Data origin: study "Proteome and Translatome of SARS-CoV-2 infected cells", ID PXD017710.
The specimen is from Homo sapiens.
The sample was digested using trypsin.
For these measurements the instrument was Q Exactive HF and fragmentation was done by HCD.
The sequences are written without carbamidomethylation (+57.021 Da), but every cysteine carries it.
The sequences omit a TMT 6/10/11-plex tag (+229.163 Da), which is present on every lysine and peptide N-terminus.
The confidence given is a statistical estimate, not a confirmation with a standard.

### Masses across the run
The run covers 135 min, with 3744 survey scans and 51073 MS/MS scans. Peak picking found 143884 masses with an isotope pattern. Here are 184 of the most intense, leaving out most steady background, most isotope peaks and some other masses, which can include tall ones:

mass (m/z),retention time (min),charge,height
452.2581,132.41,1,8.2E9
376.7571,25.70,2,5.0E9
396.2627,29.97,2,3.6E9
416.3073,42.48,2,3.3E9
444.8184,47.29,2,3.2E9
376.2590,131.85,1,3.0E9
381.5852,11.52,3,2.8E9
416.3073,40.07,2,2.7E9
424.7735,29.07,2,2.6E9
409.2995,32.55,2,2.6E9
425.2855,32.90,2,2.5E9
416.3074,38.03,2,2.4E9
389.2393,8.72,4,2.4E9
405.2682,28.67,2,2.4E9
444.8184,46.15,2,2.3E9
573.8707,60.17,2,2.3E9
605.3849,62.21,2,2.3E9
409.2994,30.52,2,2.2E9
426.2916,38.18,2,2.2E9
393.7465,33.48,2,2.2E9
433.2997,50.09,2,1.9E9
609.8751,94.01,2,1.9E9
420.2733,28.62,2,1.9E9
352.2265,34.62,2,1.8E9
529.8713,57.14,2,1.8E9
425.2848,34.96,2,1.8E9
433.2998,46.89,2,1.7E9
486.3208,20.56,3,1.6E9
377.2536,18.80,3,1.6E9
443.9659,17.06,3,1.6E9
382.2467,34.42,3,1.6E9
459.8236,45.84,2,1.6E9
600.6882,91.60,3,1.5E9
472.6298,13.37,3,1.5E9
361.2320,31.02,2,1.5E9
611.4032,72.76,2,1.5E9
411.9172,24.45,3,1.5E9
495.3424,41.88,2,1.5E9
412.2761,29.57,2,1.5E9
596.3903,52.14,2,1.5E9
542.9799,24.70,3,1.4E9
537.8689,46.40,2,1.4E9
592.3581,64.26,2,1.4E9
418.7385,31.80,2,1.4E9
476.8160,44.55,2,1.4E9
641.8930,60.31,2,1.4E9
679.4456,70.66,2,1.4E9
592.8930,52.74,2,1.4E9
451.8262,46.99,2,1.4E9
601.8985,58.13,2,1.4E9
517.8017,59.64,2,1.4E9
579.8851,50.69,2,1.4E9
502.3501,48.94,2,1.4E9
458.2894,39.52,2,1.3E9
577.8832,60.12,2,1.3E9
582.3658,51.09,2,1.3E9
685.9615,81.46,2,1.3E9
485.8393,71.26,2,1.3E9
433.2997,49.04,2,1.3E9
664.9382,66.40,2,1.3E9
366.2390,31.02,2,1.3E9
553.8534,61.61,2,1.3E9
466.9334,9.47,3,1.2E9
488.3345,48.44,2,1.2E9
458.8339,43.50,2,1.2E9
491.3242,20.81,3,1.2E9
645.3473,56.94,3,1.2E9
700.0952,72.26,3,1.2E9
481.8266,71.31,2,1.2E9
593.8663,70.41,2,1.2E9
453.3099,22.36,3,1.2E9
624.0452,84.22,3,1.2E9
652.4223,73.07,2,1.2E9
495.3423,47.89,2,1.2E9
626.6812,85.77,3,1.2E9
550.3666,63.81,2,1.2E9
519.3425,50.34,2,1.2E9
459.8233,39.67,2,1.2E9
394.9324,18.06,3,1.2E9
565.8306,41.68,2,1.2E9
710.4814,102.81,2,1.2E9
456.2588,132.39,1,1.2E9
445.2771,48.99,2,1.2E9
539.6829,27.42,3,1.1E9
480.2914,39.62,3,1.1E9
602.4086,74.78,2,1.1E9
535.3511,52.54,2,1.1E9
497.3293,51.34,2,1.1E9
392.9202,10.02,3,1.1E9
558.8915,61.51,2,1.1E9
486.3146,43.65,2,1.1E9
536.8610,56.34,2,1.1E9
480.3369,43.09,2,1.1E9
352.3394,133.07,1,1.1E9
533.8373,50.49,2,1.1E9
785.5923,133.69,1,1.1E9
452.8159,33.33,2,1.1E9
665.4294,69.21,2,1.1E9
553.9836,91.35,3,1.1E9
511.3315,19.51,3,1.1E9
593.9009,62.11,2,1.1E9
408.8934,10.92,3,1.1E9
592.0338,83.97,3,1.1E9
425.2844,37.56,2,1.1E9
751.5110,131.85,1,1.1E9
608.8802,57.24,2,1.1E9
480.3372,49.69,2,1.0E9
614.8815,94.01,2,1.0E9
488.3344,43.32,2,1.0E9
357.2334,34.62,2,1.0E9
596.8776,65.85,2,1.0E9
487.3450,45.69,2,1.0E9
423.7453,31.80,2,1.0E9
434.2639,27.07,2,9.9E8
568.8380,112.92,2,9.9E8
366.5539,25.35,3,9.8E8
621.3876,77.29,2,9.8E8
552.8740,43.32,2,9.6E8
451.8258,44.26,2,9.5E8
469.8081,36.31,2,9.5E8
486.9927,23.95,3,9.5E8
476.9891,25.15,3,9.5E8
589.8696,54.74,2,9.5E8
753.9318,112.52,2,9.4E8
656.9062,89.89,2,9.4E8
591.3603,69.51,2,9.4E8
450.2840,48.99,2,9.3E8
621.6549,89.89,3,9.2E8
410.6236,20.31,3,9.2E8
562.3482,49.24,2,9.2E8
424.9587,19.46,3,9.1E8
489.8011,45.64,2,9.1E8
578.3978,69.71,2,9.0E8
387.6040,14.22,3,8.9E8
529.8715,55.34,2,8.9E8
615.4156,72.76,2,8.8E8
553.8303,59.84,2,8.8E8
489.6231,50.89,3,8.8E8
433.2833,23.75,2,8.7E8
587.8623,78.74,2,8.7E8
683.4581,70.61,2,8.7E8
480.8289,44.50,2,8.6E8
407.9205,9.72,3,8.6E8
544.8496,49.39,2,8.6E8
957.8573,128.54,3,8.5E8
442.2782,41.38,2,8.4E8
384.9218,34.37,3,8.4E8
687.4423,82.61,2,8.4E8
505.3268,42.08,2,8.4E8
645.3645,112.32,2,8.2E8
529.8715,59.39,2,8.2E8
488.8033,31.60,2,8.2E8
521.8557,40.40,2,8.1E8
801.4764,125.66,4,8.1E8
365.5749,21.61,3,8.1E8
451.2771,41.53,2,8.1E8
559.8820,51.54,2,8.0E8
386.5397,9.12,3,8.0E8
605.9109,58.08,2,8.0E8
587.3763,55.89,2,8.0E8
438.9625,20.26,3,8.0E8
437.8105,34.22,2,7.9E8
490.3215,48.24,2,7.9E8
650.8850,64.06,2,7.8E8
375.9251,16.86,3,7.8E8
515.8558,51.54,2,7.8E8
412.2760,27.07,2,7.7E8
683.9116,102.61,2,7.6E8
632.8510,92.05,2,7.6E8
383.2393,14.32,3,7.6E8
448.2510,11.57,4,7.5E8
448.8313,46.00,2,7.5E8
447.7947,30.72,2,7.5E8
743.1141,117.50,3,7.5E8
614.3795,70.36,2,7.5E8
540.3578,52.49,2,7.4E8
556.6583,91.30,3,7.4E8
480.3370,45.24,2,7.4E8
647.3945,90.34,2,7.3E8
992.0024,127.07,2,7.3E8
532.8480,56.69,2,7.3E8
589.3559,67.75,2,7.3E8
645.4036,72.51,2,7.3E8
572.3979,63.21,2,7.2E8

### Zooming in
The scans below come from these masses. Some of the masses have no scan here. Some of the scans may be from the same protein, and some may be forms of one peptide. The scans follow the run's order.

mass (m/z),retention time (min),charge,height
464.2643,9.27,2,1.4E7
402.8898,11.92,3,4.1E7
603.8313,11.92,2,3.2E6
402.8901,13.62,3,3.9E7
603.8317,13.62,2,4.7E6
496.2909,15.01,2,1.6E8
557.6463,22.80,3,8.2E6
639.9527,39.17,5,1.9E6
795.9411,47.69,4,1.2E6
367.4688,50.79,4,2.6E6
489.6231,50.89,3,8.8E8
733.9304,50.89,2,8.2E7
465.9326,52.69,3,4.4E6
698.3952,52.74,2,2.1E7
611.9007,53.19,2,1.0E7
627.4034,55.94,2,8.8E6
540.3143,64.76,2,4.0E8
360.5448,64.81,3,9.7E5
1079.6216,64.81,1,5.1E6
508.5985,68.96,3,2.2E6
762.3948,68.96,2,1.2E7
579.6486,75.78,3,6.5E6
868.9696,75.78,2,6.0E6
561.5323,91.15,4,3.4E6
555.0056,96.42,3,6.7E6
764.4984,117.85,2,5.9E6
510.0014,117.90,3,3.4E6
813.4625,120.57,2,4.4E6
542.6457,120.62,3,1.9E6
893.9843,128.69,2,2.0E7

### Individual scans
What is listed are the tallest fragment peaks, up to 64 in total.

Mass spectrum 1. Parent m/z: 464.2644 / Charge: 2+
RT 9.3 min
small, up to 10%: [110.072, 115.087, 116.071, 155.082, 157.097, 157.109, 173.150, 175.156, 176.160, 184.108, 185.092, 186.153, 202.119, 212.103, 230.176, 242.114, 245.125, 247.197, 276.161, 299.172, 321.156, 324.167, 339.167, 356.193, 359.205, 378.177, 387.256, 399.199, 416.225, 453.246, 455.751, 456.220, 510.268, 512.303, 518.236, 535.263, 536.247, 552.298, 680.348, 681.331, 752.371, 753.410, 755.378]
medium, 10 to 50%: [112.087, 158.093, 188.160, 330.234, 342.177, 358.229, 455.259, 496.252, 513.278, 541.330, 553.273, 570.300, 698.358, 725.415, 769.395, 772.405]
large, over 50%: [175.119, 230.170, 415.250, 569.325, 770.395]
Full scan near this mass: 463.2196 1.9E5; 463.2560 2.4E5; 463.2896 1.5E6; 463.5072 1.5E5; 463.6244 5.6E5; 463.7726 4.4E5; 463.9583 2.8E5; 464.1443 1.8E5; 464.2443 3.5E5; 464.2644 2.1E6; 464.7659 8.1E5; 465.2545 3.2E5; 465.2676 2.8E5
Fragment assignments: 175.119 y1 +R, 359.205 y3 +PS, 416.225 y4 +G, 513.278 y5 +P, 570.300 y6 +G, 358.229 b1 +Q, 415.250 b2 +G, 512.303 b3 +P, 569.325 b4 +G, 753.410 b6 +PS, 157.109 y1-H2O, 158.093 y1-NH3, 245.125 y2-NH3, 342.177 y3-NH3, 399.199 y4-NH3, 496.252 y5-NH3, 553.273 y6-NH3, 552.298 b4-NH3, 330.234 a1, 387.256 a2, 541.330 a4, 725.415 a6, 455.259 parent-H2O++, 455.751 parent-NH3++, 155.082 int GP, 157.097 int PS-CO, 185.092 int PS, 212.103 int GPG, 242.114 int GPS, 339.167 int PGPS, 112.087 imm R-NH3, 230.170 tag ion
Suggested sequence: QGPGPSR [very high, 99%]
Protein: Keratin, type I cytoskeletal 19 (KRT19, P08727) (or a close relative)

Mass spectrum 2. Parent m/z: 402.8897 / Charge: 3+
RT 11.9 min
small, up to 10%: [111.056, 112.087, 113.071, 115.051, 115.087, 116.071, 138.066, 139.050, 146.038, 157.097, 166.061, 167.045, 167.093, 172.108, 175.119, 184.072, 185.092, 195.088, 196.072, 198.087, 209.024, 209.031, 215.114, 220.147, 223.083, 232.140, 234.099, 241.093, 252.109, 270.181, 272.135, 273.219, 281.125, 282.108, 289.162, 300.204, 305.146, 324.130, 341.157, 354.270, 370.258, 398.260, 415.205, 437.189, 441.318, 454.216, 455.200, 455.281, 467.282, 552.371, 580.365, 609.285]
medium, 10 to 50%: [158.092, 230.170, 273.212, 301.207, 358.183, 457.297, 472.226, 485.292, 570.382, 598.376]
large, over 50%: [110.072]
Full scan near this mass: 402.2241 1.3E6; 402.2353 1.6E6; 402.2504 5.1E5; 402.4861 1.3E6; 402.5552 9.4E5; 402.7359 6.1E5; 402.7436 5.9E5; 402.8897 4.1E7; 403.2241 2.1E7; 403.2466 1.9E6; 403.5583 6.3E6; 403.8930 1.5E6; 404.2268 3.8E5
Fragment assignments: 175.119 y1 +R, 232.140 y2 +G, 289.162 y3 +G, 358.183 y4 +S[-18.0106], 415.205 y5 +G, 472.226 y6 +G, 609.285 y7 +H, 305.146 y7++, 301.207 b1 +A, 398.260 b2 +P, 485.292 b3 +S, 598.376 b4 +I, 158.092 y1-NH3, 215.114 y2-NH3, 272.135 y3-NH3, 341.157 y4-NH3, 454.216 y6-H2O, 455.200 y6-NH3, 467.282 b3-H2O, 580.365 b4-H2O, 273.212 a1, 457.297 a3, 570.382 a4, 115.051 int GG, 157.097 int PS-CO, 166.061 int GGS[-18.0106]-H2O, 167.093 int HG-CO, 184.072 int GGS[-18.0106], 185.092 int PS, 195.088 int HG, 241.093 int GGS[-18.0106]G, 252.109 int HGG, 110.072 imm H, 112.087 imm R-NH3, 230.170 tag ion
Suggested sequence: APSIHGGS[-18.0106]GGR [high, 90%]
Protein: Keratin, type I cytoskeletal 19 (KRT19, P08727) (or a close relative)

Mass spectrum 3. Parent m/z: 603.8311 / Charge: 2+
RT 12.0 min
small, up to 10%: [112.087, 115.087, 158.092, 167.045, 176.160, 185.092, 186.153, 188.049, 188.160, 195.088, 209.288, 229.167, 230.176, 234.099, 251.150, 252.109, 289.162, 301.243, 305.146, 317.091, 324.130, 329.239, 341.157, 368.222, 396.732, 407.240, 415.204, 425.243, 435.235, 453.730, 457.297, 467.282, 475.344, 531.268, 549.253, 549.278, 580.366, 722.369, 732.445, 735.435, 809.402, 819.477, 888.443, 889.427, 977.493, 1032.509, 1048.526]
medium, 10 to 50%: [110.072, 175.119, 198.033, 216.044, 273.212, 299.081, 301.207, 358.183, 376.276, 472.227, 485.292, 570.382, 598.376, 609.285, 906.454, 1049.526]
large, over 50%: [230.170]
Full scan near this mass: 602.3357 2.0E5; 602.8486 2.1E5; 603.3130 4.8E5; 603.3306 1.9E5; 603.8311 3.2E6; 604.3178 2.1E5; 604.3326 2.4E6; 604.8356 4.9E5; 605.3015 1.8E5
The same neutral mass as scan 2, at another charge and at about the same time. Recurring here: that scan's b4, y1, y3, y4, y5, y6, y7 and y7++.
Fragment assignments: 175.119 y1 +R, 289.162 y3 +GG, 358.183 y4 +S[-18.0106], 415.204 y5 +G, 472.227 y6 +G, 609.285 y7 +H, 305.146 y7++, 722.369 y8 +I, 809.402 y9 +S, 906.454 y10 +P, 453.730 y10++, 301.207 b1 +A, 485.292 b3 +PS, 598.376 b4 +I, 735.435 b5 +H, 368.222 b5++, 396.732 b6++ +G, 425.243 b7++ +G, 158.092 y1-NH3, 341.157 y4-NH3, 888.443 y10-H2O, 889.427 y10-NH3, 467.282 b3-H2O, 580.366 b4-H2O, 273.212 a1, 457.297 a3, 570.382 a4, 185.092 int PS, 195.088 int HG, 251.150 int IH, 252.109 int HGG, 435.235 int PSIH, 549.278 int PSIHGG, 110.072 imm H, 112.087 imm R-NH3, 230.170 tag ion
Suggested sequence: APSIHGGS[-18.0106]GGR [high, 90%]
Protein: Keratin, type I cytoskeletal 19 (KRT19, P08727) (or a close relative)

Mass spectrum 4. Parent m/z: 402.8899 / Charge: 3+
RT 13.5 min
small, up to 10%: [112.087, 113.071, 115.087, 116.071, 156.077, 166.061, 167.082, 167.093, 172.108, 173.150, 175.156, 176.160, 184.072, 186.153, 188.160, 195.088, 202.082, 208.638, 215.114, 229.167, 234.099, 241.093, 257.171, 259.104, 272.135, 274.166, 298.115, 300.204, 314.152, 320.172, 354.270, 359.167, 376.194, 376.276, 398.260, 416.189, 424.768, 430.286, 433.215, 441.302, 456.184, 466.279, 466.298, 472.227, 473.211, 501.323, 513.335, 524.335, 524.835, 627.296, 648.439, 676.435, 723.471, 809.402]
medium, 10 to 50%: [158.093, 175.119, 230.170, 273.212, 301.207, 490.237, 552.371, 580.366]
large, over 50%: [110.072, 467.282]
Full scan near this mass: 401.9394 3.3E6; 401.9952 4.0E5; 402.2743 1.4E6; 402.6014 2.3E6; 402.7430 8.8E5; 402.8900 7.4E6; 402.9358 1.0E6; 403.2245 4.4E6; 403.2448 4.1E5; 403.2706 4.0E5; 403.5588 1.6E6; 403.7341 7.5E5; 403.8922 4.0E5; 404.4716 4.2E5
Same neutral mass as scan 3, at another charge, but 2 min later. A modification may sit on another residue here, which would move the fragments between the two sites. The peaks in common include scan 3's b1, y1 and y9.
Fragment assignments: 175.119 y1 +R, 376.194 y4 +SGG, 433.215 y5 +G, 490.237 y6 +G, 627.296 y7 +H, 314.152 y7++, 809.402 y9 +S[-18.0106]I, 301.207 b1 +A, 398.260 b2 +P, 467.282 b3 +S[-18.0106], 580.366 b4 +I, 158.093 y1-NH3, 215.114 y2-NH3, 272.135 y3-NH3, 359.167 y4-NH3, 416.189 y5-NH3, 472.227 y6-H2O, 473.211 y6-NH3, 273.212 a1, 552.371 a4, 167.082 int PS[-18.0106], 167.093 int HG-CO, 184.072 int GGS-H2O, 195.088 int HG, 202.082 int GGS, 259.104 int GGSG, 320.172 int S[-18.0106]IH, 110.072 imm H, 112.087 imm R-NH3, 230.170 tag ion
Suggested sequence: APS[-18.0106]IHGGSGGR [high, 90%]
Protein: Keratin, type I cytoskeletal 19 (KRT19, P08727) (or a close relative)

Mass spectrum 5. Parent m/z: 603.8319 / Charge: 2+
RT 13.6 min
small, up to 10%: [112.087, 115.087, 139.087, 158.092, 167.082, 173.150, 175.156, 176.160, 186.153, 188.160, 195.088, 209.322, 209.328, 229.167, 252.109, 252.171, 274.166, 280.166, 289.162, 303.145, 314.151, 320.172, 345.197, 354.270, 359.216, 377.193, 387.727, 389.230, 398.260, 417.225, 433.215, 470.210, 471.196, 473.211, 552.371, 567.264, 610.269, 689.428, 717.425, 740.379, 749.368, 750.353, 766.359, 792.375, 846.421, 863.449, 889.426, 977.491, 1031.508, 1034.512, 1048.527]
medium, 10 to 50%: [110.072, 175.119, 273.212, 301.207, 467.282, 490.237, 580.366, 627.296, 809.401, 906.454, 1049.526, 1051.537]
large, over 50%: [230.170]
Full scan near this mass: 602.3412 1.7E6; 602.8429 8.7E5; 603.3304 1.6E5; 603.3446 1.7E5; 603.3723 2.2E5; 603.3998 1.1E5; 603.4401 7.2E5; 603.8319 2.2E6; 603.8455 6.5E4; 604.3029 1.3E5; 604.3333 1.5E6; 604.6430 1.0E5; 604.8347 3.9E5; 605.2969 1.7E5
The same neutral mass as scan 4, at another charge and at about the same time. The peaks in common include scan 4's b3, b4, y1, y5, y6, y7, y7++ and y9.
Fragment assignments: 175.119 y1 +R, 289.162 y3 +GG, 433.215 y5 +GS, 490.237 y6 +G, 627.296 y7 +H, 314.151 y7++, 740.379 y8 +I, 809.401 y9 +S[-18.0106], 906.454 y10 +P, 301.207 b1 +A, 398.260 b2 +P, 467.282 b3 +S[-18.0106], 580.366 b4 +I, 717.425 b5 +H, 359.216 b5++, 387.727 b6++ +G, 158.092 y1-NH3, 473.211 y6-NH3, 610.269 y7-NH3, 792.375 y9-NH3, 889.426 y10-NH3, 273.212 a1, 552.371 a4, 689.428 a5, 139.087 int PS[-18.0106]-CO, 167.082 int PS[-18.0106], 195.088 int HG, 252.109 int HGG, 280.166 int PS[-18.0106]I, 320.172 int S[-18.0106]IH, 377.193 int S[-18.0106]IHG, 417.225 int PS[-18.0106]IH, 110.072 imm H, 112.087 imm R-NH3, 230.170 tag ion
Suggested sequence: APS[-18.0106]IHGGSGGR [high, 90%]
Protein: Keratin, type I cytoskeletal 19 (KRT19, P08727) (or a close relative)

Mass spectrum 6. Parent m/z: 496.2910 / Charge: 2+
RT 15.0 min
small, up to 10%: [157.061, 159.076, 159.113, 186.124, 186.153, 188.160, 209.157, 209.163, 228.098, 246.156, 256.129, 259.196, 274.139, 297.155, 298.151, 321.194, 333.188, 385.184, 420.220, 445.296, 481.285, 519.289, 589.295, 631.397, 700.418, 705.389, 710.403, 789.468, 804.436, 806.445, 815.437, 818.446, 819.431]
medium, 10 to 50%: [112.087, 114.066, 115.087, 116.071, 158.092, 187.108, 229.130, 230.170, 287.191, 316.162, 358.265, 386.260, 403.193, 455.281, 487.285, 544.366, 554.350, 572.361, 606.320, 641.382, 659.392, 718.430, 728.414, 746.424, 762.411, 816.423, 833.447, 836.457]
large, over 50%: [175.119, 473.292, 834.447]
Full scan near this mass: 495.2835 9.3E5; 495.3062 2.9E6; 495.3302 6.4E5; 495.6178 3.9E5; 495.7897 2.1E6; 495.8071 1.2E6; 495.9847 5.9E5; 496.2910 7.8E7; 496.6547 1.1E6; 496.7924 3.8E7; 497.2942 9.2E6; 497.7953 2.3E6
Fragment assignments: 175.119 y1 +R, 246.156 y2 +A, 333.188 y3 +S, 420.220 y4 +S, 519.289 y5 +V, 606.320 y6 +S, 705.389 y7 +V, 287.191 b1 +G, 386.260 b2 +V, 473.292 b3 +S, 572.361 b4 +V, 659.392 b5 +S, 746.424 b6 +S, 158.092 y1-NH3, 229.130 y2-NH3, 316.162 y3-NH3, 403.193 y4-NH3, 589.295 y6-NH3, 455.281 b3-H2O, 554.350 b4-H2O, 641.382 b5-H2O, 728.414 b6-H2O, 259.196 a1, 358.265 a2, 445.296 a3, 544.366 a4, 631.397 a5, 718.430 a6, 487.285 parent-H2O++, 159.076 int SA, 159.113 int VS-CO, 187.108 int VS, 256.129 int SVS-H2O, 274.139 int SVS, 112.087 imm R-NH3, 230.170 tag ion
Suggested sequence: GVSVSSAR [very high, 99%]
Protein: Keratin, type I cytoskeletal 19 (KRT19, P08727) (or a close relative)

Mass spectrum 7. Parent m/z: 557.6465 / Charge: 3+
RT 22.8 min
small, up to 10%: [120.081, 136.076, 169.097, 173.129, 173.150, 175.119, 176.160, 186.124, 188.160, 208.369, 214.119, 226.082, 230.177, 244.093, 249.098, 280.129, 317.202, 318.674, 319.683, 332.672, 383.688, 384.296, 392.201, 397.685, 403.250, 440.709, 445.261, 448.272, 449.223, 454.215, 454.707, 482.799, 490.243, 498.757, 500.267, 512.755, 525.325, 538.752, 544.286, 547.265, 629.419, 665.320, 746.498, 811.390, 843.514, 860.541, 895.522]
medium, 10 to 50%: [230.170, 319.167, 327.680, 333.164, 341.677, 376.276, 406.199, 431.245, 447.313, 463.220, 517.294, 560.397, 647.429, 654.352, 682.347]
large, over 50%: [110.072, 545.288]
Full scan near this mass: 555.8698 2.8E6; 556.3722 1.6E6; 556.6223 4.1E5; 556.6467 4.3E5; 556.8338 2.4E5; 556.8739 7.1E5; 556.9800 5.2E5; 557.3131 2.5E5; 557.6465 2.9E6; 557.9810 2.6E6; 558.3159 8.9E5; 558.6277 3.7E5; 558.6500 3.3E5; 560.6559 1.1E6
Fragment assignments: 376.276 y1 +K, 447.313 y2 +A, 560.397 y3 +L, 647.429 y4 +S, 746.498 y5 +V, 860.541 y6 +N, 317.202 b1 +S, 431.245 b2 +N, 545.288 b3 +N, 682.347 b4 +H, 341.677 b4++, 811.390 b5 +E, 406.199 b5++, 463.220 b6++ +N, 512.755 b7++ +V, 629.419 y4-H2O, 843.514 y6-NH3, 665.320 b4-NH3, 332.672 b4-H2O++, 333.164 b4-NH3++, 397.685 b5-NH3++, 454.215 b6-H2O++, 454.707 b6-NH3++, 547.265 b8-H2O++, 403.250 a2, 517.294 a3, 654.352 a4, 186.124 int NV-CO, 214.119 int NV, 226.082 int EN-H2O, 244.093 int EN, 110.072 imm H, 230.170 tag ion
Suggested sequence: SNNHENVSLAK [very high, 99%]
Protein: YTH domain-containing protein 1 (YTHDC1, Q96MU7)

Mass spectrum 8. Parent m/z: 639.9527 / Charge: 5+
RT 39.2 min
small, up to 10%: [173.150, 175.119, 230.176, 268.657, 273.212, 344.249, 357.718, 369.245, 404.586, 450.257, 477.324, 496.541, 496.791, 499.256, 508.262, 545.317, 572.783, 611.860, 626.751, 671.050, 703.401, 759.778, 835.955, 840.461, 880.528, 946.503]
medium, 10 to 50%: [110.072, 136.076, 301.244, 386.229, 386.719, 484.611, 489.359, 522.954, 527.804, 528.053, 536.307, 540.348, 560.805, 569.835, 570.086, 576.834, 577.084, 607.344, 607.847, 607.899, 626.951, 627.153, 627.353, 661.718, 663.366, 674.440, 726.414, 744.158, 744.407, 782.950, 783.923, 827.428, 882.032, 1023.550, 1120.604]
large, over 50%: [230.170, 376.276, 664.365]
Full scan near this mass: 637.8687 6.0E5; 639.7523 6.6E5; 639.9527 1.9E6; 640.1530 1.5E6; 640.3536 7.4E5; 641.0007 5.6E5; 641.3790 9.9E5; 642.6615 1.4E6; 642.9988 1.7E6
Fragment assignments: 376.276 y1 +K, 536.307 y2 +C, 268.657 y2++, 607.344 y3 +A, 664.365 y4 +G, 827.428 y5 +Y, 1023.550 y7 +PV, 1120.604 y8 +P, 560.805 y8++, 782.950 y10++ +SK, 840.461 y11++ +D, 946.503 y13++ +PD, 626.951 parent-CH4SO^5, 136.076 imm Y, 230.170 tag ion, 627.153 parent-CH4SO^5 isotope, 627.353 parent-CH4SO^5 2nd isotope
Suggested sequence: RPMGQM[+15.9949]KPDDSKPPVYGACK as its M+1 isotope [moderate, 65%] or RPM[+15.9949]GQMKPDDSKPPVYGACK as its M+1 isotope [very low, 30%]
Positional isomers that this scan does not fully resolve.
Protein: Fumarylacetoacetase (FAH, P16930)

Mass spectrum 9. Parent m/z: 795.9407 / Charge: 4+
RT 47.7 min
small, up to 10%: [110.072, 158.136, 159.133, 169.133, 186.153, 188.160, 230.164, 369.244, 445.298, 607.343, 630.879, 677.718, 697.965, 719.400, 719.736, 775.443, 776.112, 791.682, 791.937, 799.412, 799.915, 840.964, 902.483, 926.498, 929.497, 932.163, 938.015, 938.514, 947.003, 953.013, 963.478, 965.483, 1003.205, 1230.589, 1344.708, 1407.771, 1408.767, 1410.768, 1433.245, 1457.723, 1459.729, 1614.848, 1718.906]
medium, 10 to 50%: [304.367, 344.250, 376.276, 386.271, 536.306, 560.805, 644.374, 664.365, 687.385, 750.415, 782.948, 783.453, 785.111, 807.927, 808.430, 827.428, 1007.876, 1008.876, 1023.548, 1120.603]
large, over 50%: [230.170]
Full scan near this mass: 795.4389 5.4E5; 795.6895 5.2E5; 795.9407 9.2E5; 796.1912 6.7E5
Fragment assignments: 376.276 y1 +K, 536.306 y2 +C, 607.343 y3 +A, 664.365 y4 +G, 827.428 y5 +Y, 926.498 y6 +V, 1023.548 y7 +P, 1120.603 y8 +P, 560.805 y8++, 782.948 y10++ +SK, 386.271 b1 +R, 644.374 b7++, 750.415 b9++ +PD, 1614.848 b10 +D, 807.927 b10++, 719.400 b13+++ +SKP, 799.412 b10-NH3++, 902.483 int PMGQMK, 230.170 tag ion, 719.736 b13+++ isotope, 783.453 y10++ isotope, 799.915 b10-NH3++ isotope, 808.430 b10++ isotope
Suggested sequence: RPMGQMKPDDSKPPVYGACK as its M+2 isotope [very high, 99%]
Protein: Fumarylacetoacetase (FAH, P16930)

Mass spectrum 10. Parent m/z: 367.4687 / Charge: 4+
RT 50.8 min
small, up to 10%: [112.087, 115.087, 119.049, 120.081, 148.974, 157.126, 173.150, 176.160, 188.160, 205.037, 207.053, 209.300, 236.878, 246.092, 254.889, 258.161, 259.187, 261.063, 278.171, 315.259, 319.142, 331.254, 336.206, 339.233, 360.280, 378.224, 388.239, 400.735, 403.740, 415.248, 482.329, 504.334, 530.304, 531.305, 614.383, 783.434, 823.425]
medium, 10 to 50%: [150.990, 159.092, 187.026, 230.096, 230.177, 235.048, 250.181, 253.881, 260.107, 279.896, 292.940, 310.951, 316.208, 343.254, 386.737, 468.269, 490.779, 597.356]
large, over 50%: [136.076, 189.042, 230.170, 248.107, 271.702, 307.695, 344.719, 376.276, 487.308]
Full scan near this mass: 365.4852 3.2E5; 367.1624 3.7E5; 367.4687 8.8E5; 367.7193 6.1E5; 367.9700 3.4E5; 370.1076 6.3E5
Fragment assignments: 376.276 y1 +K, 504.334 y2 +Q, 343.254 b1 +I, 250.181 b2++ +R, 614.383 b3 +D, 307.695 b3++, 400.735 b4++ +W, 487.308 y2-NH3, 482.329 b2-NH3, 597.356 b3-NH3, 783.434 b4-NH3, 315.259 a1, 112.087 imm R-NH3, 136.076 imm Y, 159.092 imm W, 230.170 tag ion
Suggested sequence: IRDWYQK [very high, 99%]
Protein: Keratin, type I cytoskeletal 19 (KRT19, P08727) (or a close relative)

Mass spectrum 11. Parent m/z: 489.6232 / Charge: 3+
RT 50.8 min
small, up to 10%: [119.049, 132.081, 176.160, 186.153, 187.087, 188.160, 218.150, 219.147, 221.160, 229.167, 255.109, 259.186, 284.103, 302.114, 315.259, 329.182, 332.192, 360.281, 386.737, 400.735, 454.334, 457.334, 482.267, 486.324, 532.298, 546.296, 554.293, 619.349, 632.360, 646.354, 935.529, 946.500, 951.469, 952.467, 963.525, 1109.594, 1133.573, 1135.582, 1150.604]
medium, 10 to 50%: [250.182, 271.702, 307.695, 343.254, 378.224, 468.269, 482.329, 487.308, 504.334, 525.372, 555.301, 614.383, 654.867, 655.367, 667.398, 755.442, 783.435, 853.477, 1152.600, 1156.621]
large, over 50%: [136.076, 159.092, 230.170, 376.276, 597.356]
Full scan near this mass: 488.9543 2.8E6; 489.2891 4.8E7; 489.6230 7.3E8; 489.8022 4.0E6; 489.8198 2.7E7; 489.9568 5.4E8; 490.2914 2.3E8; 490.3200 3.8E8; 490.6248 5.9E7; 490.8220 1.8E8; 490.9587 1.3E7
The same neutral mass as scan 10, in a different charge state and at about the same time. Shared peaks include scan 10's b1, b2++, b3, b3++, b4++, y1 and y2.
Fragment assignments: 376.276 y1 +K, 504.334 y2 +Q, 667.398 y3 +Y, 853.477 y4 +W, 343.254 b1 +I, 250.182 b2++ +R, 614.383 b3 +D, 307.695 b3++, 400.735 b4++ +W, 963.525 b5 +Y, 482.267 b5++, 546.296 b6++ +Q, 486.324 y2-H2O, 487.308 y2-NH3, 951.469 y5-NH3, 554.293 y6-NH3++, 482.329 b2-NH3, 597.356 b3-NH3, 783.435 b4-NH3, 946.500 b5-NH3, 315.259 a1, 935.529 a5, 302.114 int DW, 136.076 imm Y, 159.092 imm W, 230.170 tag ion
Suggested sequence: IRDWYQK [very high, 99%]
Protein: Keratin, type I cytoskeletal 19 (KRT19, P08727) (or a close relative)

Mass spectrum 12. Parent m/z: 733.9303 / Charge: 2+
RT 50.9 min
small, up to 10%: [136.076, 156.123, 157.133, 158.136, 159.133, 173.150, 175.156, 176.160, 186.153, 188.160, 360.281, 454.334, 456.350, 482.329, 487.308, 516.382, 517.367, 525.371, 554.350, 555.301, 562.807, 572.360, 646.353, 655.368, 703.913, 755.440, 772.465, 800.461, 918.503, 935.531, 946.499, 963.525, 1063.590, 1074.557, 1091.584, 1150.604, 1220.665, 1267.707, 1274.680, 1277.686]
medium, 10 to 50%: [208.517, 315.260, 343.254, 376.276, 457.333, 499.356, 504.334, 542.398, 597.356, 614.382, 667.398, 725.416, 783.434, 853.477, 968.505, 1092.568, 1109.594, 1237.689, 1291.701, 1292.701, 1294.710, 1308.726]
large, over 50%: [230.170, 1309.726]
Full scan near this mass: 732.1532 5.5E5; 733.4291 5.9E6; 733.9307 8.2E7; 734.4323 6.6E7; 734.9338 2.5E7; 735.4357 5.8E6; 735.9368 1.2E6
Same neutral mass as scan 10, in a different charge state and at about the same time. Shared peaks include scan 10's b1, b3, y1 and y2.
Fragment assignments: 376.276 y1 +K, 504.334 y2 +Q, 667.398 y3 +Y, 853.477 y4 +W, 968.505 y5 +D, 562.807 y6++ +R, 343.254 b1 +I, 499.356 b2 +R, 614.382 b3 +D, 800.461 b4 +W, 963.525 b5 +Y, 1091.584 b6 +Q, 487.308 y2-NH3, 482.329 b2-NH3, 597.356 b3-NH3, 783.434 b4-NH3, 946.499 b5-NH3, 1074.557 b6-NH3, 315.260 a1, 772.465 a4, 935.531 a5, 1063.590 a6, 725.416 parent-NH3++, 136.076 imm Y, 230.170 tag ion
Suggested sequence: IRDWYQK [very high, 99%]
Protein: Keratin, type I cytoskeletal 19 (KRT19, P08727) (or a close relative)

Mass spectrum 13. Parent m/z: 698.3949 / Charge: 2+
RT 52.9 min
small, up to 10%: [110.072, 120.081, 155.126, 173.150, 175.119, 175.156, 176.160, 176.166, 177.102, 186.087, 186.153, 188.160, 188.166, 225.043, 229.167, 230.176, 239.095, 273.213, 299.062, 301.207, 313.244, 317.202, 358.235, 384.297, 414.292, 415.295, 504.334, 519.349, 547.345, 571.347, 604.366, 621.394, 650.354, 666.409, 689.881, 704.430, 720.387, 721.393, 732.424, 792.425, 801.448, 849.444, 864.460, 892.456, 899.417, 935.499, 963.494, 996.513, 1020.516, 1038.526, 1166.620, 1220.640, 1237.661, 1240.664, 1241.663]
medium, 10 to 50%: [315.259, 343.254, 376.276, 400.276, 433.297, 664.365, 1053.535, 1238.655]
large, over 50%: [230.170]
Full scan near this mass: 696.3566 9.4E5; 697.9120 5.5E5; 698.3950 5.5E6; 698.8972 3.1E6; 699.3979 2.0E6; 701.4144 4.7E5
Fragment assignments: 376.276 y1 +K, 433.297 y2 +G, 504.334 y3 +A, 664.365 y4 +C, 792.425 y5 +Q, 849.444 y6 +G, 996.513 y7 +F, 1053.535 y8 +G, 343.254 b1 +I, 400.276 b2 +G, 547.345 b3 +F, 604.366 b4 +G, 732.424 b5 +Q, 892.456 b6 +C, 963.494 b7 +A, 1020.516 b8 +G, 315.259 a1, 519.349 a3, 704.430 a5, 864.460 a6, 935.499 a7, 689.881 parent-NH3++, 120.081 imm F, 230.170 tag ion
Suggested sequence: IGFGQCAGK [very high, 99%]
Protein: Fumarylacetoacetase (FAH, P16930)

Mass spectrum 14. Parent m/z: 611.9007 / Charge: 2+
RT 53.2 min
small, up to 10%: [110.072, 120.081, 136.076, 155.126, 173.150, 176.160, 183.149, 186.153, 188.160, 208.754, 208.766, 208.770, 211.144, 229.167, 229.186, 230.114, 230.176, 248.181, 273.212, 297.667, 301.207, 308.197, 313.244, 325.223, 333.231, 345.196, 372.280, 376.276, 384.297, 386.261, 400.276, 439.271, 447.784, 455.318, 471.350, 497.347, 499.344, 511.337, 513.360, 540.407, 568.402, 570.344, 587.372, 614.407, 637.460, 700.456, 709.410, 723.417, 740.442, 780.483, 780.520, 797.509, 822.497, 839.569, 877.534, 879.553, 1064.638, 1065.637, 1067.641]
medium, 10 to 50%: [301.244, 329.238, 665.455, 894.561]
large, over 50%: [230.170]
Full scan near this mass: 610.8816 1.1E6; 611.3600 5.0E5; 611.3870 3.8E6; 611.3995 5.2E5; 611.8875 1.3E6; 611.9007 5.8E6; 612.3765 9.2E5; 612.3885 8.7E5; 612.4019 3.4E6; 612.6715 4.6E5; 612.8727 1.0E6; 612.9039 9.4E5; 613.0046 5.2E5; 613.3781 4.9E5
Fragment assignments: 376.276 y1 +K, 797.509 y5, 894.561 y6 +P, 447.784 y6++, 329.238 b1 +V, 455.318 y2-H2O, 665.455 y4-H2O, 780.483 y5-NH3, 877.534 y6-NH3, 439.271 y6-NH3++, 301.244 a1, 308.197 int LPP, 230.170 tag ion
Suggested sequence: VPNLPPK [moderate, 80%]
Protein: Thrombospondin-type laminin G domain and EAR repeat-containing protein (TSPEAR, Q8WU66), if the peptide is right
Likely interfering peptide: AVITTMK (2+, m/z 611.39): 400.276 b2, 513.360 b3, 614.407 b4, 709.410 y4, 822.497 y5

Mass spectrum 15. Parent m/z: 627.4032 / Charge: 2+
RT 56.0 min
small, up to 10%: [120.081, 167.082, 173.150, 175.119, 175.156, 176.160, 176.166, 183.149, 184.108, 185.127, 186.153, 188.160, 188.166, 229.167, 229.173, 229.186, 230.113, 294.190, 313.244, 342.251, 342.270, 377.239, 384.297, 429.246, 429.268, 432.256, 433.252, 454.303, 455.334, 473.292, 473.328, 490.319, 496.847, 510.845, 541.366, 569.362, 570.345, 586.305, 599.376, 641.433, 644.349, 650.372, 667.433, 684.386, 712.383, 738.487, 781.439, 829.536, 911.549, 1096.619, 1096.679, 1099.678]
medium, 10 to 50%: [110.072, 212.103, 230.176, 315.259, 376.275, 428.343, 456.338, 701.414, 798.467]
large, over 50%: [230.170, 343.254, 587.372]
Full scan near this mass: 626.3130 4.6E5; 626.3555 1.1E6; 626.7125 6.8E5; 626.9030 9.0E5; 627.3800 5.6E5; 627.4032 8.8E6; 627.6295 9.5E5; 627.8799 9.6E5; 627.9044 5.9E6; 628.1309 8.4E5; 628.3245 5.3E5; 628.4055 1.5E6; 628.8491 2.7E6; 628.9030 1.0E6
Fragment assignments: 376.275 y1 +K, 490.319 y2 +N, 587.372 y3 +P, 701.414 y4 +N, 798.467 y5 +P, 911.549 y6 +I, 343.254 b1 +L, 456.338 b2 +I, 667.433 b4 +PN, 473.292 y2-NH3, 569.362 y3-H2O, 570.345 y3-NH3, 684.386 y4-NH3, 781.439 y5-NH3, 315.259 a1, 428.343 a2, 184.108 int PN-CO, 212.103 int PN, 230.170 tag ion
Suggested sequence: LIPNPNK [very high, 99%]
Protein: Ribonuclease P protein subunit p38 (RPP38, P78345)

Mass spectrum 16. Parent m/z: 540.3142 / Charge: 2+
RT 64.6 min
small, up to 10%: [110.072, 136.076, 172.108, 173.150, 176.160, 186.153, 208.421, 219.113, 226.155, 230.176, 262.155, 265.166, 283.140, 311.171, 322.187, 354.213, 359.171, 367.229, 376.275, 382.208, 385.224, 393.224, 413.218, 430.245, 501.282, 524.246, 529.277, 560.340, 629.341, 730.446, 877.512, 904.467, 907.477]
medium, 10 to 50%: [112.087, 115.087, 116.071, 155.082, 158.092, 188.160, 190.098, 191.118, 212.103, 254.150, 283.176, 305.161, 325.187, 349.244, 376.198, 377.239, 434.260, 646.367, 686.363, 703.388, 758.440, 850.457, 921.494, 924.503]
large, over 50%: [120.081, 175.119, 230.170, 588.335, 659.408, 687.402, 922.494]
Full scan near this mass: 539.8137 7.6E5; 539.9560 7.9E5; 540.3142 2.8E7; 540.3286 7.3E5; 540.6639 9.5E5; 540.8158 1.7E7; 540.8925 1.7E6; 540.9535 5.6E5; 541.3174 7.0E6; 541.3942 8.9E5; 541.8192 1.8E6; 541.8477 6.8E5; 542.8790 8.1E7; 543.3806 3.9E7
Fragment assignments: 175.119 y1 +R, 322.187 y2 +F, 393.224 y3 +A, 646.367 y6 +PGV, 703.388 y7 +G, 377.239 b1 +F, 434.260 b2 +G, 588.335 b4 +PG, 687.402 b5 +V, 758.440 b6 +A, 158.092 y1-NH3, 305.161 y2-NH3, 376.198 y3-NH3, 629.341 y6-NH3, 686.363 y7-NH3, 349.244 a1, 560.340 a4, 659.408 a5, 730.446 a6, 155.082 int GP, 191.118 int AF-CO, 212.103 int GPG, 219.113 int AF, 254.150 int PGV, 311.171 int GPGV, 325.187 int PGVA, 112.087 imm R-NH3, 120.081 imm F, 230.170 tag ion
Suggested sequence: FGPGVAFR [very high, 99%]
Protein: Keratin, type I cytoskeletal 19 (KRT19, P08727) (or a close relative)

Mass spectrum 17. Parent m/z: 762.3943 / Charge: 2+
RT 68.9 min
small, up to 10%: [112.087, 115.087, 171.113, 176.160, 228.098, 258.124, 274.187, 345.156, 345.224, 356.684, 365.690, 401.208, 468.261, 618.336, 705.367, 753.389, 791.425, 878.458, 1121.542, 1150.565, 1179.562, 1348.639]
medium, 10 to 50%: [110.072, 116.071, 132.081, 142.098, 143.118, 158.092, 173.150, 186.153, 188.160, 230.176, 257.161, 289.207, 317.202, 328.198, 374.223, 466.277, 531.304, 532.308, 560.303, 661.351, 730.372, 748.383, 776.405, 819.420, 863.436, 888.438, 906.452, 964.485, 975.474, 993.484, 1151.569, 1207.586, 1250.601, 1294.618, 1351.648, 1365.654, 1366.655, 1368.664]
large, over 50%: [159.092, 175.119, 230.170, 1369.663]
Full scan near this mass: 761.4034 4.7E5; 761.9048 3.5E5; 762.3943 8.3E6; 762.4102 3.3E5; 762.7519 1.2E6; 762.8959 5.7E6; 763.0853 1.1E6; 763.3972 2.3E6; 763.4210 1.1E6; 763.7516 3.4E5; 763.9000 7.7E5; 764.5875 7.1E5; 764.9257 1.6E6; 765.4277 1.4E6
Fragment assignments: 175.119 y1 +R, 274.187 y2 +V, 345.224 y3 +A, 531.304 y4 +W, 618.336 y5 +S, 705.367 y6 +S, 776.405 y7 +A, 863.436 y8 +S, 964.485 y9 +T, 1150.565 y10 +W, 1207.586 y11 +G, 317.202 b1 +S, 374.223 b2 +G, 560.303 b3 +W, 661.351 b4 +T, 748.383 b5 +S, 819.420 b6 +A, 906.452 b7 +S, 993.484 b8 +S, 1179.562 b9 +W, 1250.601 b10 +A, 158.092 y1-NH3, 257.161 y2-NH3, 328.198 y3-NH3, 730.372 b5-H2O, 888.438 b7-H2O, 975.474 b8-H2O, 289.207 a1, 532.308 a3, 791.425 a6, 878.458 a7, 1151.569 a9, 753.389 parent-H2O++, 143.118 int AV-CO, 171.113 int AV, 258.124 int WA, 345.156 int GWT, 112.087 imm R-NH3, 159.092 imm W, 230.170 tag ion
Suggested sequence: SGWTSASSWAVR [very high, 99%]
Protein: Protein SCAF11 (SCAF11, Q99590)

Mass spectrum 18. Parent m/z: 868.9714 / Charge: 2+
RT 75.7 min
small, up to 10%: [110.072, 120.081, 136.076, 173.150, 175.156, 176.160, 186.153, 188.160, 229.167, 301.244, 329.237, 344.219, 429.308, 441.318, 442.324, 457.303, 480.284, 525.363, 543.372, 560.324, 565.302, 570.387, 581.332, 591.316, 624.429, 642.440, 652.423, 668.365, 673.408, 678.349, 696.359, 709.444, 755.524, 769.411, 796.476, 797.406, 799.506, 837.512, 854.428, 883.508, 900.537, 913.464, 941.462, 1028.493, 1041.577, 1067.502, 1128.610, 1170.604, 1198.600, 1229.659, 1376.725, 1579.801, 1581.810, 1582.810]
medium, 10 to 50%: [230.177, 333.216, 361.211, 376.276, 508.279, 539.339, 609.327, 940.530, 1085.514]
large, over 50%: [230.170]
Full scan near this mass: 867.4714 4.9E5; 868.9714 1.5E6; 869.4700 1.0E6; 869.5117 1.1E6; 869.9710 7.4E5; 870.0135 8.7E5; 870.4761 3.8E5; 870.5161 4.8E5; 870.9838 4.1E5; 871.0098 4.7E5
Fragment assignments: 376.276 y1 +K, 539.339 y2 +Y, 652.423 y3 +L, 709.444 y4 +G, 796.476 y5 +S, 883.508 y6 +S, 940.530 y7 +G, 1041.577 y8 +T, 1128.610 y9 +S, 1229.659 y10 +T, 1376.725 y11 +F, 361.211 b1 +M, 508.279 b2 +F, 609.327 b3 +T, 696.359 b4 +S, 797.406 b5 +T, 854.428 b6 +G, 941.462 b7 +S, 1028.493 b8 +S, 1085.514 b9 +G, 1198.600 b10 +L, 591.316 b3-H2O, 678.349 b4-H2O, 1067.502 b9-H2O, 333.216 a1, 480.284 a2, 581.332 a3, 668.365 a4, 769.411 a5, 913.464 a7, 1170.604 a10, 120.081 imm F, 136.076 imm Y, 230.170 tag ion
Suggested sequence: MFTSTGSSGLYK [very high, 99%]
Protein: Ubiquitin-associated domain-containing protein 2 (UBAC2, Q8NBM4)

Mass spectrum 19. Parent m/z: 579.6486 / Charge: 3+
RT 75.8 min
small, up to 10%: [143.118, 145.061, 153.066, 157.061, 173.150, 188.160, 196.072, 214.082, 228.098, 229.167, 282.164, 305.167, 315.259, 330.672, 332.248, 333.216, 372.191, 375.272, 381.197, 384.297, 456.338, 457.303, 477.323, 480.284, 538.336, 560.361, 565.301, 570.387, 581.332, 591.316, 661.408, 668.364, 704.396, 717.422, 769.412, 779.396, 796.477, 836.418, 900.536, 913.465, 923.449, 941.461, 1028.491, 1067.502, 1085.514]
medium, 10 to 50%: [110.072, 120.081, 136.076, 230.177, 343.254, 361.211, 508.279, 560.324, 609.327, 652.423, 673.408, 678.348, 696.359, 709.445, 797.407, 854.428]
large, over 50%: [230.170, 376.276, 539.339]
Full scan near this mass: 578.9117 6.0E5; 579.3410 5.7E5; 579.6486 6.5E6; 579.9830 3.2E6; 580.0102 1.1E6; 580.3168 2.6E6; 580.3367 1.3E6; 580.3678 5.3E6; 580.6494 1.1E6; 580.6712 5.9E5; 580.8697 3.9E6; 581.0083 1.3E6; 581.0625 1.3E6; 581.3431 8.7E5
Same neutral mass as scan 18, at another charge and at about the same time. Recurring here: scan 18's b7, b8, b9, y1, y2, y3, y4 and y5.
Fragment assignments: 376.276 y1 +K, 539.339 y2 +Y, 652.423 y3 +L, 709.445 y4 +G, 796.477 y5 +S, 361.211 b1 +M, 508.279 b2 +F, 609.327 b3 +T, 696.359 b4 +S, 797.407 b5 +T, 854.428 b6 +G, 941.461 b7 +S, 1028.491 b8 +S, 1085.514 b9 +G, 591.316 b3-H2O, 678.348 b4-H2O, 779.396 b5-H2O, 836.418 b6-H2O, 923.449 b7-H2O, 1067.502 b9-H2O, 333.216 a1, 480.284 a2, 581.332 a3, 668.364 a4, 769.412 a5, 913.465 a7, 145.061 int GS, 120.081 imm F, 136.076 imm Y, 230.170 tag ion
Suggested sequence: MFTSTGSSGLYK [very high, 99%]
Protein: Ubiquitin-associated domain-containing protein 2 (UBAC2, Q8NBM4)

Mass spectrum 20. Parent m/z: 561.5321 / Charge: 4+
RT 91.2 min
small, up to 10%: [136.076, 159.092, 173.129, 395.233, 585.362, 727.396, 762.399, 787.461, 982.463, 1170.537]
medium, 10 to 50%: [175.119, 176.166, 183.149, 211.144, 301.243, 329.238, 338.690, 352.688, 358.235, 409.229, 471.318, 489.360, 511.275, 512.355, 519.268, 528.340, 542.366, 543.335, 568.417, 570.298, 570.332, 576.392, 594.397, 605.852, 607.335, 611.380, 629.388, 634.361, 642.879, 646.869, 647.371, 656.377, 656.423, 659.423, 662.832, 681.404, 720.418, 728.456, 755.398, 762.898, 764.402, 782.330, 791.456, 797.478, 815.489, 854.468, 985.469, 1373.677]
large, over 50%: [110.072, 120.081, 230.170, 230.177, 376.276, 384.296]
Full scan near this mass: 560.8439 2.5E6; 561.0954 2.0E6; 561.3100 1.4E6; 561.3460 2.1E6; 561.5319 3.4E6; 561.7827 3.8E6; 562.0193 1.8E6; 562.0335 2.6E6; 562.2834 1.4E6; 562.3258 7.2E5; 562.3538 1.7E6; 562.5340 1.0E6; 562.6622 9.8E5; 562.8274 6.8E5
Fragment assignments: 175.119 y1 +R, 519.268 y4 +WSA, 352.688 b4++, 409.229 b5++ +I, 511.275 b7++ +FG, 110.072 imm H, 120.081 imm F, 159.092 imm W, 230.170 tag ion
Suggested sequence: AHEHIFGMVLMNDWSAR [very low, 35%]
Protein: Fumarylacetoacetase (FAH, P16930), if the peptide is right

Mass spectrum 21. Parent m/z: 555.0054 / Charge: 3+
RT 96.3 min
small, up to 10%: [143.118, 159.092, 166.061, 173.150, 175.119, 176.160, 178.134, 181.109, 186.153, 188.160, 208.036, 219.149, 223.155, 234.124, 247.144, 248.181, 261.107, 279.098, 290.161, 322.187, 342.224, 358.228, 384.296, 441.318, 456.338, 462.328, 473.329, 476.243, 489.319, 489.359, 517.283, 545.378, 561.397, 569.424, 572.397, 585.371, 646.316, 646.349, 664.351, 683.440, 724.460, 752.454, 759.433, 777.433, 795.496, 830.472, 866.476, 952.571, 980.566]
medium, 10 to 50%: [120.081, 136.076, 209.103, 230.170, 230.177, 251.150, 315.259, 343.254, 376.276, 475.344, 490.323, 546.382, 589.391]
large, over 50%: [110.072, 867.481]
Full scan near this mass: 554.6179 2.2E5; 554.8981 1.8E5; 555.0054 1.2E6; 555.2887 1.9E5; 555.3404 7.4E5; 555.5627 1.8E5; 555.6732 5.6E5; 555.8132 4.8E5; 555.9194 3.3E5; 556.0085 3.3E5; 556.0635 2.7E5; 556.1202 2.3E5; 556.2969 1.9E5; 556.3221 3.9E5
Fragment assignments: 376.276 y1 +K, 475.344 y2 +V, 546.382 y3 +A, 683.440 y4 +H, 342.224 y4++, 343.254 b1 +L, 490.323 b2 +F, 589.391 b3 +V, 752.454 b4 +Y, 867.481 b5 +D, 980.566 b6 +L, 315.259 a1, 462.328 a2, 561.397 a3, 724.460 a4, 952.571 a6, 181.109 int HA-CO, 209.103 int HA, 219.149 int FV-CO, 223.155 int LH-CO, 247.144 int FV, 251.150 int LH, 279.098 int YD, 322.187 int LHA, 110.072 imm H, 120.081 imm F, 136.076 imm Y, 230.170 tag ion
Suggested sequence: LFVYDLHAVK [very high, 99%]
Protein: Ubiquitin-associated domain-containing protein 2 (UBAC2, Q8NBM4)

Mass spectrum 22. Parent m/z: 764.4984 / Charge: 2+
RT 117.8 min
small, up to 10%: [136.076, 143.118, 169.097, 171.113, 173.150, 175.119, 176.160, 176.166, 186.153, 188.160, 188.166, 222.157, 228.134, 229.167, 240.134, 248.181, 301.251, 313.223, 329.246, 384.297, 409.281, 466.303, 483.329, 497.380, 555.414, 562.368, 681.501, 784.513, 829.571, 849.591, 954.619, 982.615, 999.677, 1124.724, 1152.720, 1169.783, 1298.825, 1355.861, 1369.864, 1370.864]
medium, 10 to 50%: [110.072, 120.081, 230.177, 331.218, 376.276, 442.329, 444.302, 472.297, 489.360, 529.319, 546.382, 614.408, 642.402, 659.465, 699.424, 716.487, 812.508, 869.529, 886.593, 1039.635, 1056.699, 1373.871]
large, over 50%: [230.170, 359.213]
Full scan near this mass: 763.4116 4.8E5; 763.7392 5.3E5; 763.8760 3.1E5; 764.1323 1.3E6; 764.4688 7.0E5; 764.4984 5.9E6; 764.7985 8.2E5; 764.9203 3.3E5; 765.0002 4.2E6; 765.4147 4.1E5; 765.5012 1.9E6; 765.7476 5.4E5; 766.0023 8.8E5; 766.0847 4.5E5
Fragment assignments: 376.276 y1 +K, 489.360 y2 +L, 546.382 y3 +G, 659.465 y4 +L, 716.487 y5 +G, 829.571 y6 +L, 886.593 y7 +G, 999.677 y8 +L, 1056.699 y9 +G, 1169.783 y10 +L, 359.213 b1 +E, 472.297 b2 +L, 529.319 b3 +G, 642.402 b4 +L, 699.424 b5 +G, 812.508 b6 +L, 869.529 b7 +G, 982.615 b8 +L, 1039.635 b9 +G, 1152.720 b10 +L, 331.218 a1, 444.302 a2, 614.408 a4, 784.513 a6, 954.619 a8, 1124.724 a10, 143.118 int LG-CO, 171.113 int LG, 228.134 int GLG, 230.170 tag ion
Suggested sequence: ELGLGLGLGLK [very high, 99%]
Protein: RNA-binding protein 42 (RBM42, Q9BTD8)

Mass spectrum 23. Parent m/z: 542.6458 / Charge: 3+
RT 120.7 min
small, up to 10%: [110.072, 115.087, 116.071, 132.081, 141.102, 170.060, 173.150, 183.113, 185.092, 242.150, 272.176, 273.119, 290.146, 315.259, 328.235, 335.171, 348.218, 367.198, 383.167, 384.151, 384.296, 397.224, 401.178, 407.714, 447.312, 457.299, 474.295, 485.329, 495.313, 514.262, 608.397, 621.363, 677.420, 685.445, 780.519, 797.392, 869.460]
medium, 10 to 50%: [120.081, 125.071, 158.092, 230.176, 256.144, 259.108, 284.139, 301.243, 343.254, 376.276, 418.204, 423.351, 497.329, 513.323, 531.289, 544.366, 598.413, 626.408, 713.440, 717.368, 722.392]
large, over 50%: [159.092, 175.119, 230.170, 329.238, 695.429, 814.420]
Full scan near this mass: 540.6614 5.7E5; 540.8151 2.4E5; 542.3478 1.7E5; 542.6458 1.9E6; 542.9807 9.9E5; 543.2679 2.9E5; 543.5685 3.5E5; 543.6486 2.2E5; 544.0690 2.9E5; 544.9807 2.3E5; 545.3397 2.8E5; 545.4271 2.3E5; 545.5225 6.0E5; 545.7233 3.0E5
Fragment assignments: 175.119 y1 +R, 290.146 y2 +D, 418.204 y3 +Q, 531.289 y4 +L, 717.368 y5 +W, 814.420 y6 +P, 407.714 y6++, 329.238 b1 +V, 513.323 b3 +PS, 626.408 b4 +L, 713.440 b5 +S, 158.092 y1-NH3, 273.119 y2-NH3, 401.178 y3-NH3, 514.262 y4-NH3, 797.392 y6-NH3, 495.313 b3-H2O, 608.397 b4-H2O, 695.429 b5-H2O, 301.243 a1, 485.329 a3, 598.413 a4, 685.445 a5, 185.092 int PS, 242.150 int LQ, 256.144 int PW-CO, 284.139 int PW, 397.224 int PWL, 159.092 imm W, 230.170 tag ion
Suggested sequence: VPSLSVPWLQDR [very high, 99%]
Protein: Ribonuclease P protein subunit p38 (RPP38, P78345)

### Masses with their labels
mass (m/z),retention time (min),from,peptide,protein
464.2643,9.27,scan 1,QGPGPSR,KRT19 (or a close relative)
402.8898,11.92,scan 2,APSIHGGS[-18.0106]GGR,KRT19 (or a close relative)
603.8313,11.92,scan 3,APSIHGGS[-18.0106]GGR,KRT19 (or a close relative)
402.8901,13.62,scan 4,APS[-18.0106]IHGGSGGR,KRT19 (or a close relative)
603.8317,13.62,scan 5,APS[-18.0106]IHGGSGGR,KRT19 (or a close relative)
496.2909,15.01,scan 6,GVSVSSAR,KRT19 (or a close relative)
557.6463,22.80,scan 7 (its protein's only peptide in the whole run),SNNHENVSLAK,YTHDC1 (rests on one peptide)
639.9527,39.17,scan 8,RPMGQM[+15.9949]KPDDSKPPVYGACK as its M+1 isotope (site uncertain),FAH
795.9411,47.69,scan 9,RPMGQMKPDDSKPPVYGACK as its M+2 isotope,FAH
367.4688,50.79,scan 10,IRDWYQK,KRT19 (or a close relative)
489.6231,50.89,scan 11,IRDWYQK,KRT19 (or a close relative)
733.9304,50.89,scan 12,IRDWYQK,KRT19 (or a close relative)
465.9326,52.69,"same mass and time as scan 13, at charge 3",IGFGQCAGK,FAH
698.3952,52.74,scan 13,IGFGQCAGK,FAH
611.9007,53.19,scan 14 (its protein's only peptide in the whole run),VPNLPPK (uncertain),"TSPEAR, if the peptide is right (rests on one peptide)"
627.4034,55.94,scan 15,LIPNPNK,RPP38
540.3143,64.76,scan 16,FGPGVAFR,KRT19 (or a close relative)
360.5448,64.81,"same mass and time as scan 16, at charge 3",FGPGVAFR,KRT19 (or a close relative)
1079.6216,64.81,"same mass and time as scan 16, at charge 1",FGPGVAFR,KRT19 (or a close relative)
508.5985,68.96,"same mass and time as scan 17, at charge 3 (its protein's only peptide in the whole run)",SGWTSASSWAVR,SCAF11 (rests on one peptide)
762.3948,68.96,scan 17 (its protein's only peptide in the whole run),SGWTSASSWAVR,SCAF11 (rests on one peptide)
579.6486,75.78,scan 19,MFTSTGSSGLYK,UBAC2
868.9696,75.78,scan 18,MFTSTGSSGLYK,UBAC2
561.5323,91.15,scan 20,AHEHIFGMVLMNDWSAR (only a guess),"FAH, if the peptide is right"
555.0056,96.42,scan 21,LFVYDLHAVK,UBAC2
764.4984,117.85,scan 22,ELGLGLGLGLK,RBM42
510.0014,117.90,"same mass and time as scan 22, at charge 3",ELGLGLGLGLK,RBM42
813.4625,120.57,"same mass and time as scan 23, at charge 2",VPSLSVPWLQDR,RPP38
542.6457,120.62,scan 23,VPSLSVPWLQDR,RPP38
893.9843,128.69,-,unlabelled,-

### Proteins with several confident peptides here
- Scans 1, 2, 3, 4, 5, 6, 10, 11, 12 and 16: 5 peptides of Keratin, type I cytoskeletal 19 (KRT19, P08727). These scans cover residues 25-51 and 112-125 of its 400 residues.
- Scans 8, 9 and 13: 2 peptides of Fumarylacetoacetase (FAH, P16930). These scans cover residues 175-194 and 403-411 of its 419 residues. Scan 20 may belong here too.
- Scans 15 and 23: 2 peptides of Ribonuclease P protein subunit p38 (RPP38, P78345). These scans cover residues 200-211 and 264-270 of its 283 residues.
- Scans 18, 19 and 21: 2 peptides of Ubiquitin-associated domain-containing protein 2 (UBAC2, Q8NBM4). These scans cover residues 1-12 and 40-49 of its 344 residues.